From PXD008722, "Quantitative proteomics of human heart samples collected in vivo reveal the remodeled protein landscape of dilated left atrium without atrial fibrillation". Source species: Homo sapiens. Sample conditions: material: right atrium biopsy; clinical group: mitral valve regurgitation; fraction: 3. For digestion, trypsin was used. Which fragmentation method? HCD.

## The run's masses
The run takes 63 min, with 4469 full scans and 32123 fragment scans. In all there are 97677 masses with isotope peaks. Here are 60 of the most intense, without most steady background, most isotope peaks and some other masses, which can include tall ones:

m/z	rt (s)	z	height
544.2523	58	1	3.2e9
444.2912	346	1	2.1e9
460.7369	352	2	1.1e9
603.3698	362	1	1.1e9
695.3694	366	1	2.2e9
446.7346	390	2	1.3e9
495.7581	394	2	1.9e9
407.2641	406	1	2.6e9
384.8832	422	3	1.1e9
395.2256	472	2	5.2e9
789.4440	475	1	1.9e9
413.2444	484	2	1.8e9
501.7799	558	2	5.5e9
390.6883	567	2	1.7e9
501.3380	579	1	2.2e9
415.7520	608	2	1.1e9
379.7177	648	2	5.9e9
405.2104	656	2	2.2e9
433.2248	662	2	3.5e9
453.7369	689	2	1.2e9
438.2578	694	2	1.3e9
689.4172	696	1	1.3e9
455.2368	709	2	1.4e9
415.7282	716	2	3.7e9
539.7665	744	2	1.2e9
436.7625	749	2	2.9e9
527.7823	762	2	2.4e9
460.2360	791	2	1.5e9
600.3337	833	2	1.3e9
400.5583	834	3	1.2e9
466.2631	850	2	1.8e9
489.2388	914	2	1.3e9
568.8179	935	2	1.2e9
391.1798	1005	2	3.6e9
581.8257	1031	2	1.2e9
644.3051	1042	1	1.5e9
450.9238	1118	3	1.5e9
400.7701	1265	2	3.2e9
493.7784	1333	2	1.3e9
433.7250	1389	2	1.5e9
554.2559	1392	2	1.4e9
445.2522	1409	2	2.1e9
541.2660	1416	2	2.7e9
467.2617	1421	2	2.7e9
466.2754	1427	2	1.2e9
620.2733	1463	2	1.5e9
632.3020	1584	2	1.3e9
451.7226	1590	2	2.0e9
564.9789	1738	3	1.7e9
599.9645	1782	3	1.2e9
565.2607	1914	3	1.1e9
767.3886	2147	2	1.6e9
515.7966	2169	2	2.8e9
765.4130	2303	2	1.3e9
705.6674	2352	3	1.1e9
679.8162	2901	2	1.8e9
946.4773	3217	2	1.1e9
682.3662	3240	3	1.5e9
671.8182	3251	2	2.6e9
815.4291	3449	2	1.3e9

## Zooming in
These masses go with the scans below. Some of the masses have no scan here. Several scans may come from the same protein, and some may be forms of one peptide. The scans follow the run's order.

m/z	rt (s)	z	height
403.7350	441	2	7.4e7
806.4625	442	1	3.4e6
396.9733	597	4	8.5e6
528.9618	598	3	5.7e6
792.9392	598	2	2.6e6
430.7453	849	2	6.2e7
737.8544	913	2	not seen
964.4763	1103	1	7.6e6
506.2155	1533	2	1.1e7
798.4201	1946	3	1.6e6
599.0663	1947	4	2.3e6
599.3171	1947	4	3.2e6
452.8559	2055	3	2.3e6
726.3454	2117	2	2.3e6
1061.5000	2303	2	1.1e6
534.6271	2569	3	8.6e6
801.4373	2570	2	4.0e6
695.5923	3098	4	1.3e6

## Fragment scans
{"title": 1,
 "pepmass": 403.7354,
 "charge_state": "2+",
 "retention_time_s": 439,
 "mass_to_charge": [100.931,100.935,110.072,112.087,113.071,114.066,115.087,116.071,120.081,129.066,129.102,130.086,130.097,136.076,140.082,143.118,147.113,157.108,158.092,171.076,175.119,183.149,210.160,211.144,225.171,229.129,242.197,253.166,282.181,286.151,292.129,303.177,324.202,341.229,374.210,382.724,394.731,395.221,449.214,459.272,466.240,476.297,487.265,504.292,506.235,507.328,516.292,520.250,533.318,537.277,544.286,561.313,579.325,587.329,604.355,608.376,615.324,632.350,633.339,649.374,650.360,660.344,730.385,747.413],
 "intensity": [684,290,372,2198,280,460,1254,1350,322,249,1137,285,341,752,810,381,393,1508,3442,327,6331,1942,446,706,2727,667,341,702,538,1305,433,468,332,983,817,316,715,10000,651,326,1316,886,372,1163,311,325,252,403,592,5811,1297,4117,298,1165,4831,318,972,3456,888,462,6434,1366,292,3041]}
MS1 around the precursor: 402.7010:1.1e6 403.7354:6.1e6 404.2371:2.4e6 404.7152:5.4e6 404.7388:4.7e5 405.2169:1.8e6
Peptide candidates:
- RIAYGAR, near certain
Matched peaks: imm R-NH3 = 112.087 | GA internal = 129.066 | imm Y = 136.076 | y1-H2O = 157.108 | y1-NH3 = 158.092 | y1 = 175.119 | y2-NH3 = 229.129 | a2 = 242.197 | b2-NH3 = 253.166 | y3-NH3 = 286.151 | AYG internal = 292.129 | y3 = 303.177 | b3-NH3 = 324.202 | b3 = 341.229 | p-H2O^2+ = 394.731 | p-NH3^2+ = 395.221 | y4-NH3 = 449.214 | y4 = 466.240 | a4 = 476.297 | b4-NH3 = 487.265 | b4 = 504.292 | y5-NH3 = 520.250 | a5 = 533.318 | y5 = 537.277 | b5-NH3 = 544.286 | b5 = 561.313 | a6 = 604.355 | b6-NH3 = 615.324 | b6 = 632.350 | y6-NH3 = 633.339 | y6 = 650.360

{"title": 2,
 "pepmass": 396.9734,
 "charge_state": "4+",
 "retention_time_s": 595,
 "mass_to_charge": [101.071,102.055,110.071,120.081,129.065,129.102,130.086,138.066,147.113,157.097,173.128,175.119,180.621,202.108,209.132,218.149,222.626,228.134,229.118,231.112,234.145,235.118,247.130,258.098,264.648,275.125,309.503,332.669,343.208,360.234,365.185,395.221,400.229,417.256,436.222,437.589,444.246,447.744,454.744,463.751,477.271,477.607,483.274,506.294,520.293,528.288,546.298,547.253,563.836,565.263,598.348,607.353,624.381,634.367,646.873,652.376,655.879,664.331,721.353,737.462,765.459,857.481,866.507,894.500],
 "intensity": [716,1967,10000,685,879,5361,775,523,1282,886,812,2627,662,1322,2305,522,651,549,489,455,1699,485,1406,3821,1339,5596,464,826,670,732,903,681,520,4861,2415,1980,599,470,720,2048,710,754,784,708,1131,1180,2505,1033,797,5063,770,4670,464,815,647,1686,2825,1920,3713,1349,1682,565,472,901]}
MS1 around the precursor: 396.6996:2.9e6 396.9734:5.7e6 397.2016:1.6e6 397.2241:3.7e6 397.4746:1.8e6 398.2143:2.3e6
Peptide candidates:
- HHPSIRPTLEGGKR, near certain
Matched peaks: imm E = 102.055 | imm H = 110.071 | b2^2+ = 138.066 | y1 = 175.119 | y3^2+ = 180.621 | y4^2+ = 209.132 | HP internal = 235.118 | a2 = 247.130 | y5-H2O^2+ = 264.648 | b2 = 275.125 | b8^3+ = 309.503 | y3-NH3 = 343.208 | y3 = 360.234 | y4-NH3 = 400.229 | y4 = 417.256 | y12^3+ = 437.589 | b8-H2O^2+ = 454.744 | b8^2+ = 463.751 | y13^3+ = 483.274 | b9^2+ = 520.293 | y5-H2O = 528.288 | y5 = 546.298 | y10^2+ = 563.836 | y11-H2O^2+ = 598.348 | y11^2+ = 607.353 | y12-H2O^2+ = 646.873 | PSIRPT internal = 652.376 | y12^2+ = 655.879 | y8 = 857.481
Apparently also in the isolation window: AGVEAMSK, charge 2, m/z 396.70; its peaks: b2 = 129.065 | y1 = 147.113 | b3 = 228.134 | y2 = 234.145 | y3 = 365.185 | y4 = 436.222 | y5 = 565.263 | y6 = 664.331 | y7 = 721.353

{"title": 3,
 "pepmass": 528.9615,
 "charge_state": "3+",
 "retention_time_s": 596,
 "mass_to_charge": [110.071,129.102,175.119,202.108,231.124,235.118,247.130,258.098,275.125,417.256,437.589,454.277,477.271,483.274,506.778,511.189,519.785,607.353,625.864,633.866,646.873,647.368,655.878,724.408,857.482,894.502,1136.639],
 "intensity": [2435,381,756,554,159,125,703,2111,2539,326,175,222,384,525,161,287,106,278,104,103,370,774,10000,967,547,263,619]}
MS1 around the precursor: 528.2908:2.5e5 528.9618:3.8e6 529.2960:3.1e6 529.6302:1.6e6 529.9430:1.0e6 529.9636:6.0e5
The same neutral mass as scan 2, in a different charge state and at about the same time. Recurring here: that scan's b2, y1, y4, y8, y11^2+, y12^2+, y12^3+ and y13^3+.
Peptide candidates:
- HHPSIRPTLEGGKR, very likely
Matched peaks: imm H = 110.071 | y1 = 175.119 | HP internal = 235.118 | a2 = 247.130 | b2 = 275.125 | y4 = 417.256 | y12^3+ = 437.589 | PSIR internal = 454.277 | y13^3+ = 483.274 | y11^2+ = 607.353 | y12-H2O^2+ = 646.873 | y12-NH3^2+ = 647.368 | y12^2+ = 655.878 | y13^2+ = 724.408 | y8 = 857.482

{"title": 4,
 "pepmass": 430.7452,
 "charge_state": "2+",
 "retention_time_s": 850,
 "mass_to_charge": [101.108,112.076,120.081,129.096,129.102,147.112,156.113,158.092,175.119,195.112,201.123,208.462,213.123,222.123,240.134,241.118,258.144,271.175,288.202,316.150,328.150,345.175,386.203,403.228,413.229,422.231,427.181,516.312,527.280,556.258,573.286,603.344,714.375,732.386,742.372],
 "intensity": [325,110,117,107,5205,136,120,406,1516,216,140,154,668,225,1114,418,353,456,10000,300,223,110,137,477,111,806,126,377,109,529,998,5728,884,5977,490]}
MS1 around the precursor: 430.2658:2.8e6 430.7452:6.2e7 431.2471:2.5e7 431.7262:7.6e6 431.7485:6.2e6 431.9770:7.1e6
Peptide candidates:
- KEVSELR, long shot
- KESVELR, long shot
The peaks leave doubt about the order of one residue pair.
Matched peaks, taking the likeliest candidate: a1 = 101.108 | y1-NH3 = 158.092 | y1 = 175.119 | b2-H2O = 240.134 | b2-NH3 = 241.118 | b2 = 258.144 | y2-NH3 = 271.175 | y2 = 288.202 | EVS internal = 316.150 | p-NH3^2+ = 422.231 | b5-NH3 = 556.258 | b5 = 573.286 | y5 = 603.344 | y6-H2O = 714.375 | y6 = 732.386

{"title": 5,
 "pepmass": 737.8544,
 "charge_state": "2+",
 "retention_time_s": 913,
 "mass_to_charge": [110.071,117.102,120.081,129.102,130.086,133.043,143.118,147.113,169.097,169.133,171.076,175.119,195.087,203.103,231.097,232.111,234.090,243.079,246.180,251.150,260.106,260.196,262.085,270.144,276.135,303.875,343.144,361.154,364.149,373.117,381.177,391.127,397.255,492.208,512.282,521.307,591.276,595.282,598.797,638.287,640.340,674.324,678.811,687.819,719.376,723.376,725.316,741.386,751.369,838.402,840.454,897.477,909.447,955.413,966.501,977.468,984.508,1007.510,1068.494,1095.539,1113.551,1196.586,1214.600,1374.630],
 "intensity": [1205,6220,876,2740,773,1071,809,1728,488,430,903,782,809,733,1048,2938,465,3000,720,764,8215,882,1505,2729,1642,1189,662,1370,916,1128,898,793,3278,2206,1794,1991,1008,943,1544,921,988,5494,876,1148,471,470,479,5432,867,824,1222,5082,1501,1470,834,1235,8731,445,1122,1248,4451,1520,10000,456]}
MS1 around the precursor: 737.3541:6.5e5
Peptide candidates:
- VC(cam)TESGVTQDHIK as its M+1 isotope, near certain
Matched peaks: imm H = 110.071 | y1-H2O = 129.102 | y1-NH3 = 130.086 | imm C(cam) = 133.043 | y1 = 147.113 | TE-CO internal = 203.103 | TE internal = 231.097 | a2 = 232.111 | C(cam)T-CO internal = 234.090 | HI internal = 251.150 | b2 = 260.106 | y2 = 260.196 | C(cam)T internal = 262.085 | b3-H2O = 343.144 | b3 = 361.154 | C(cam)TE-H2O internal = 373.117 | C(cam)TE internal = 391.127 | y3 = 397.255 | y4 = 512.282 | y11-H2O^2+ = 598.797 | y5 = 640.340 | y12-H2O^2+ = 678.811 | y12^2+ = 687.819 | y6-H2O = 723.376 | y6 = 741.386 | y7 = 840.454 | y8 = 897.477 | y9-H2O = 966.501 | y9 = 984.508 | y10-H2O = 1095.539 | y10 = 1113.551 | y11-H2O = 1196.586 | y11 = 1214.600 | y12 = 1374.630

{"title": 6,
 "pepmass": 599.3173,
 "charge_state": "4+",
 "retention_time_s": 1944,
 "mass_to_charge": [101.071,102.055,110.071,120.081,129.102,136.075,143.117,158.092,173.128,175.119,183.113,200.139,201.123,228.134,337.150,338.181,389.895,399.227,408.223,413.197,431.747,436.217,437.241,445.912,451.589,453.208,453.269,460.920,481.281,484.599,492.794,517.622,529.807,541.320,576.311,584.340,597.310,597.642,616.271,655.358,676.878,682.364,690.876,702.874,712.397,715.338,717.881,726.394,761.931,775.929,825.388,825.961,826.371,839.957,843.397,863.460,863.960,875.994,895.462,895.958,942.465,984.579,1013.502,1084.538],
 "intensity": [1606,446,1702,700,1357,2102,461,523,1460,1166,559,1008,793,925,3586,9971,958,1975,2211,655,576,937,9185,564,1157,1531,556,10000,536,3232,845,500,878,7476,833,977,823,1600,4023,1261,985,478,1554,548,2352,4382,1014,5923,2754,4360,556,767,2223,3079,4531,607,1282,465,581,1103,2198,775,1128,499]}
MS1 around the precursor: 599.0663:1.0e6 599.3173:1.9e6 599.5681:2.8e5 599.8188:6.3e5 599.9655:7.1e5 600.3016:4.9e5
Peptide candidates:
- TRVVSYRVPHNAAVQVYDYR as its M+1 isotope, near certain
Matched peaks: imm Q = 101.071 | imm H = 110.071 | imm Y = 136.075 | y1-NH3 = 158.092 | y1 = 175.119 | VQ-CO internal = 200.139 | VQ internal = 228.134 | y2 = 338.181 | b10^3+ = 399.227 | y6-H2O^2+ = 413.197 | b7^2+ = 431.747 | b11^3+ = 437.241 | y3 = 453.208 | b12^3+ = 460.920 | b8^2+ = 481.281 | b13^3+ = 484.599 | b14^3+ = 517.622 | b9^2+ = 529.807 | y4 = 616.271 | b11^2+ = 655.358 | b12-NH3^2+ = 682.364 | b12^2+ = 690.876 | y5 = 715.338 | b13-NH3^2+ = 717.881 | b13^2+ = 726.394 | b14^2+ = 775.929 | y6-H2O = 825.388 | y6-NH3 = 826.371 | b15^2+ = 839.957 | y6 = 843.397 | y7 = 942.465 | y8 = 1013.502 | y9 = 1084.538

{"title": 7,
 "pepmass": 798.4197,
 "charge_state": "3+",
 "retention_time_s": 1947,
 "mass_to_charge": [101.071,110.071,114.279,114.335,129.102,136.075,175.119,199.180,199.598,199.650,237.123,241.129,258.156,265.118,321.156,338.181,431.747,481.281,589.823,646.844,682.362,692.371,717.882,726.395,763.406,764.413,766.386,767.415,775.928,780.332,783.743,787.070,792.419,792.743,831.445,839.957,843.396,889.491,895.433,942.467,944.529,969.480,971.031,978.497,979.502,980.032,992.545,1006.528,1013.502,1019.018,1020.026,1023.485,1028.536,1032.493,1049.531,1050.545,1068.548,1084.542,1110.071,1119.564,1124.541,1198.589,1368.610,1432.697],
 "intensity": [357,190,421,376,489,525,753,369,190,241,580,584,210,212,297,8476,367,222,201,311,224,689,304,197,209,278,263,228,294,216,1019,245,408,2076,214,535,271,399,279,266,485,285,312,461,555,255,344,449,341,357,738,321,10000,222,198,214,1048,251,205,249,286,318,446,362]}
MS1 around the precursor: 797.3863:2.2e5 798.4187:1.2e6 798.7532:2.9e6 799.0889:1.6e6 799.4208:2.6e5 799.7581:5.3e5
Peptide candidates:
- TRVVSYRVPHNAAVQVYDYR, near certain
Matched peaks: imm Q = 101.071 | imm H = 110.071 | imm Y = 136.075 | y1 = 175.119 | b2-NH3 = 241.129 | b2 = 258.156 | y2-NH3 = 321.156 | y2 = 338.181 | b7^2+ = 431.747 | b8^2+ = 481.281 | b10-NH3^2+ = 589.823 | b11-NH3^2+ = 646.844 | b12-NH3^2+ = 682.362 | b13-NH3^2+ = 717.882 | b13^2+ = 726.395 | y13^2+ = 766.386 | b14-NH3^2+ = 767.415 | b14^2+ = 775.928 | p-H2O^3+ = 792.419 | p-NH3^3+ = 792.743 | b15-NH3^2+ = 831.445 | b15^2+ = 839.957 | y6 = 843.396 | b16^2+ = 889.491 | y7 = 942.467 | b8-NH3 = 944.529 | y16^2+ = 969.480 | b17^2+ = 971.031 | y8 = 1013.502 | y17^2+ = 1019.018 | b18-NH3^2+ = 1020.026 | b18^2+ = 1028.536 | y18^2+ = 1068.548 | y9 = 1084.542 | b19^2+ = 1110.071 | y10 = 1198.589 | y12 = 1432.697

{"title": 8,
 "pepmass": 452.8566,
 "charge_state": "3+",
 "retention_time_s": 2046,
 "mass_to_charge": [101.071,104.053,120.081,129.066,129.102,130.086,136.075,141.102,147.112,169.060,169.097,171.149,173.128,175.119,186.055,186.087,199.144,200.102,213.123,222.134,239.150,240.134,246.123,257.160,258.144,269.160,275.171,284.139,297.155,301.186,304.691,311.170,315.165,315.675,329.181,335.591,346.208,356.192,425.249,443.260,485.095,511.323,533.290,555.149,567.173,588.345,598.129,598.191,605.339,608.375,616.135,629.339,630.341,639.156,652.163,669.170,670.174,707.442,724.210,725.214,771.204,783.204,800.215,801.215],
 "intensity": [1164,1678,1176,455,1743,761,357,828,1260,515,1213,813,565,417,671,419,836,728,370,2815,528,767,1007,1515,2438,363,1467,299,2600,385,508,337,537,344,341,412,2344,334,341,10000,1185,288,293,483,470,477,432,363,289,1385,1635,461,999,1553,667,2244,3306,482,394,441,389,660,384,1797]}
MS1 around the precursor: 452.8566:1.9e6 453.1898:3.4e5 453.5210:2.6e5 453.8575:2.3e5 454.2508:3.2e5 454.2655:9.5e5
Peptide candidates: no peptide assigned

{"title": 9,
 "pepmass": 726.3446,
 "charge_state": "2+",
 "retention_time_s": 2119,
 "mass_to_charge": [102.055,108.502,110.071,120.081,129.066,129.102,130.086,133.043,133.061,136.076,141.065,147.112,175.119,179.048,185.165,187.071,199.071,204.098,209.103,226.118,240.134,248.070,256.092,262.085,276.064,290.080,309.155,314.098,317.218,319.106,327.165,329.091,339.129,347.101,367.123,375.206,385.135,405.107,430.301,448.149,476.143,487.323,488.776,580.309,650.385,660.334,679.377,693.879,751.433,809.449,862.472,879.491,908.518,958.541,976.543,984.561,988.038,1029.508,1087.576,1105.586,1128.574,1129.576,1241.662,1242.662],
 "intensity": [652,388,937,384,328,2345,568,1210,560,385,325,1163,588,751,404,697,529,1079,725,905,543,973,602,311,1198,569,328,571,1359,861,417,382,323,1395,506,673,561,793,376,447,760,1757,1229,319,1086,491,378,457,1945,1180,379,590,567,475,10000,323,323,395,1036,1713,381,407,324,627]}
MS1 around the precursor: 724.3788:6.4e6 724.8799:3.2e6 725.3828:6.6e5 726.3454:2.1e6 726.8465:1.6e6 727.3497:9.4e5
Peptide candidates:
- AN(deam)C(cam)EPQTYGIGLK, near certain
Matched peaks: imm E = 102.055 | y1-H2O = 129.102 | y1-NH3 = 130.086 | imm C(cam) = 133.043 | imm Y = 136.076 | y1 = 147.112 | b2 = 187.071 | PQ internal = 226.118 | N(deam)C(cam)-CO internal = 248.070 | C(cam)E-CO internal = 262.085 | N(deam)C(cam) internal = 276.064 | C(cam)E internal = 290.080 | PQT-H2O internal = 309.155 | y3 = 317.218 | a3 = 319.106 | PQT internal = 327.165 | b3-H2O = 329.091 | b3 = 347.101 | N(deam)C(cam)E internal = 405.107 | y4 = 430.301 | a4 = 448.149 | b4 = 476.143 | y5 = 487.323 | y9^2+ = 488.776 | y6 = 650.385 | PQTYGI internal = 660.334 | y7 = 751.433 | y8-NH3 = 862.472 | y8 = 879.491 | y9-H2O = 958.541 | y9 = 976.543 | y10-H2O = 1087.576 | y10 = 1105.586

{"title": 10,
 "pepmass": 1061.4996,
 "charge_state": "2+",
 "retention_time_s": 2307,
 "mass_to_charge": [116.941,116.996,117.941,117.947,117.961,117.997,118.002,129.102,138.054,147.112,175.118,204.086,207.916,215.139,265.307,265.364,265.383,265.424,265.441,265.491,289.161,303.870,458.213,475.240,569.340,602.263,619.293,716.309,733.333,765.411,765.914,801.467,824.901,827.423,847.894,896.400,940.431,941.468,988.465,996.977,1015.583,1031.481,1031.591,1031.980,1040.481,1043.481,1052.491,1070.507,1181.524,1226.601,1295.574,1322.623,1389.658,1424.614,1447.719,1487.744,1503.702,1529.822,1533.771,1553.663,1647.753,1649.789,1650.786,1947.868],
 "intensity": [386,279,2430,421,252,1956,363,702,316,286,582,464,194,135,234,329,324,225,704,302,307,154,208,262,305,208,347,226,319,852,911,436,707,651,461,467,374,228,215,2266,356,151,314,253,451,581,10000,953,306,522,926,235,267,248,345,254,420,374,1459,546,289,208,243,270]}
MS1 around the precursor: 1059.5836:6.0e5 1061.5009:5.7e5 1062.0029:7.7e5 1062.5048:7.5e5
Peptide candidates:
- ELGLREENEGVYNGSWGGR, near certain
Matched peaks: y1 = 175.118 | a2 = 215.139 | y3 = 289.161 | y4-NH3 = 458.213 | y4 = 475.240 | b5 = 569.340 | y6-NH3 = 602.263 | y6 = 619.293 | y7-NH3 = 716.309 | y7 = 733.333 | b7 = 827.423 | y8 = 896.400 | y17^2+ = 940.431 | b8 = 941.468 | y18-NH3^2+ = 988.465 | y18^2+ = 996.977 | y10 = 1052.491 | b9 = 1070.507 | y11 = 1181.524 | b11 = 1226.601 | y12 = 1295.574 | b12 = 1389.658 | y13 = 1424.614 | b13 = 1503.702 | y14 = 1553.663 | b15 = 1647.753 | b18 = 1947.868

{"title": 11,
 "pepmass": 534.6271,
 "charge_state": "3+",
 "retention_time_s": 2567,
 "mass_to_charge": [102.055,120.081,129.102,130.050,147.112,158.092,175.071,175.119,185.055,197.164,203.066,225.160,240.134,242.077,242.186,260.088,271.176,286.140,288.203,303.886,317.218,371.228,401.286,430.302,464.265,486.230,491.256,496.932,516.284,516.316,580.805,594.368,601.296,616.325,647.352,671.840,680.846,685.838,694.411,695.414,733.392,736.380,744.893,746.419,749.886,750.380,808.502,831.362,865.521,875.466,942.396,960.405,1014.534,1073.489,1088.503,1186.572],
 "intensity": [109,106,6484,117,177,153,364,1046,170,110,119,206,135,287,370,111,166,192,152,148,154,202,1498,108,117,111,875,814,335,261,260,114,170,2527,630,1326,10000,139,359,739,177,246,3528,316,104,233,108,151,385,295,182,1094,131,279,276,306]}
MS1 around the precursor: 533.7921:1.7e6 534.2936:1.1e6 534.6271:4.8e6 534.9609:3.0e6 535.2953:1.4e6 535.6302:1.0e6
Peptide candidates:
- LKEAEREVMDLLR, near certain
Matched peaks: imm E = 102.055 | y1-NH3 = 158.092 | y1 = 175.119 | b2-NH3 = 225.160 | b2 = 242.186 | y2-NH3 = 271.176 | y2 = 288.203 | b3 = 371.228 | y3 = 401.286 | EAER internal = 486.230 | y12^3+ = 496.932 | y8^2+ = 516.284 | y4 = 516.316 | y9^2+ = 580.805 | b10^2+ = 601.296 | y10^2+ = 616.325 | y5 = 647.352 | y11-H2O^2+ = 671.840 | y11^2+ = 680.846 | y12-NH3^2+ = 736.380 | y12^2+ = 744.893 | y6 = 746.419 | y7 = 875.466 | y8-NH3 = 1014.534
Apparently also in the isolation window: DSGITYLGIK, charge 2, m/z 533.79; its peaks: y1 = 147.112 | b2 = 203.066 | b3 = 260.088 | y3 = 317.218 | y4 = 430.302 | y6 = 694.411

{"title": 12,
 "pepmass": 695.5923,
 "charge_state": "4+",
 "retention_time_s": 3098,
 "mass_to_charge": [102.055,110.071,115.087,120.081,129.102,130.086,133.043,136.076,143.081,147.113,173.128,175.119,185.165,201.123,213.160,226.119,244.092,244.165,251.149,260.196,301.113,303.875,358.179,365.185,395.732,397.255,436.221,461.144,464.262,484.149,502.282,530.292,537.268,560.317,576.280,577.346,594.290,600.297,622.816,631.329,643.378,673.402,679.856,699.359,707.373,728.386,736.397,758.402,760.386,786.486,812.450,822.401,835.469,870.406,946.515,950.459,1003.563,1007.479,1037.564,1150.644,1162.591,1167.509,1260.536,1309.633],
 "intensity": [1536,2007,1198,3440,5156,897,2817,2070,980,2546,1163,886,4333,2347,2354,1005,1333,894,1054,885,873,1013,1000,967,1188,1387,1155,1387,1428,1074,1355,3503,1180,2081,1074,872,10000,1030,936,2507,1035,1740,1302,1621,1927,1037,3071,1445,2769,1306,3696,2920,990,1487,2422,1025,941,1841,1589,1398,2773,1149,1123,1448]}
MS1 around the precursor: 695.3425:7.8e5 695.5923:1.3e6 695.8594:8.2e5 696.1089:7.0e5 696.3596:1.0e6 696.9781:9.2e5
Peptide candidates:
- VLEDNKLPGAIC(cam)SLTC(cam)GGADIGTAM(ox)AK as its M+1 isotope, near certain
Matched peaks: imm E = 102.055 | y1-H2O = 129.102 | y1-NH3 = 130.086 | imm C(cam) = 133.043 | y1 = 147.113 | a2 = 185.165 | y2-NH3 = 201.123 | b2 = 213.160 | PGA internal = 226.119 | GAD internal = 244.092 | GGAD internal = 301.113 | y3 = 365.185 | y4 = 436.221 | y6-CH4SO = 530.292 | y5 = 537.268 | y6-H2O = 576.280 | y6 = 594.290 | y7-CH4SO = 643.378 | b6 = 699.359 | y7 = 707.373 | y8-CH4SO = 758.402 | b7 = 812.450 | y8 = 822.401 | y10 = 950.459 | y11 = 1007.479 | b10 = 1037.564 | b11 = 1150.644 | y12 = 1167.509

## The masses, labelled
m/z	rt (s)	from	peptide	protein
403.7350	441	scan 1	RIAYGAR	ETFDH
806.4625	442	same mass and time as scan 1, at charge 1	RIAYGAR	ETFDH
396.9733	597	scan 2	HHPSIRPTLEGGKR	ETFDH
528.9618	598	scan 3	HHPSIRPTLEGGKR	ETFDH
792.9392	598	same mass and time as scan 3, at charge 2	HHPSIRPTLEGGKR	ETFDH
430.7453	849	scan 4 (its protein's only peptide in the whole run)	KEVSELR (only a guess)	NAV1 (or a close relative), if the peptide is right (rests on one peptide)
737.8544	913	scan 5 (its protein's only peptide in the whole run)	VC(cam)TESGVTQDHIK as its M+1 isotope	SBF2 (rests on one peptide)
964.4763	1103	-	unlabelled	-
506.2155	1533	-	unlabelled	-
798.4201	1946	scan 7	TRVVSYRVPHNAAVQVYDYR	MVP
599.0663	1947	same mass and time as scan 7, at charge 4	TRVVSYRVPHNAAVQVYDYR	MVP
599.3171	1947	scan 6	TRVVSYRVPHNAAVQVYDYR as its M+1 isotope	MVP
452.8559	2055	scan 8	unlabelled	-
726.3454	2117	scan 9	AN(deam)C(cam)EPQTYGIGLK	ETFDH
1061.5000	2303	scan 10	ELGLREENEGVYNGSWGGR	ALDH7A1
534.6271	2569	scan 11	LKEAEREVMDLLR	LAMC1
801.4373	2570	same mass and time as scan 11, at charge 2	LKEAEREVMDLLR	LAMC1
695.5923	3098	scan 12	VLEDNKLPGAIC(cam)SLTC(cam)GGADIGTAM(ox)AK as its M+1 isotope	ALDH7A1

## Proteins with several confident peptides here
- Scans 1, 2, 3 and 9: 3 peptides of Electron transfer flavoprotein-ubiquinone oxidoreductase, mitochondrial (ETFDH, Q16134). These scans cover residues 264-276 and 345-364 of its 617 residues.
- Scans 10 and 12: 2 peptides of Alpha-aminoadipic semialdehyde dehydrogenase (ALDH7A1, P49419). These scans cover residues 44-62 and 237-263 of its 539 residues.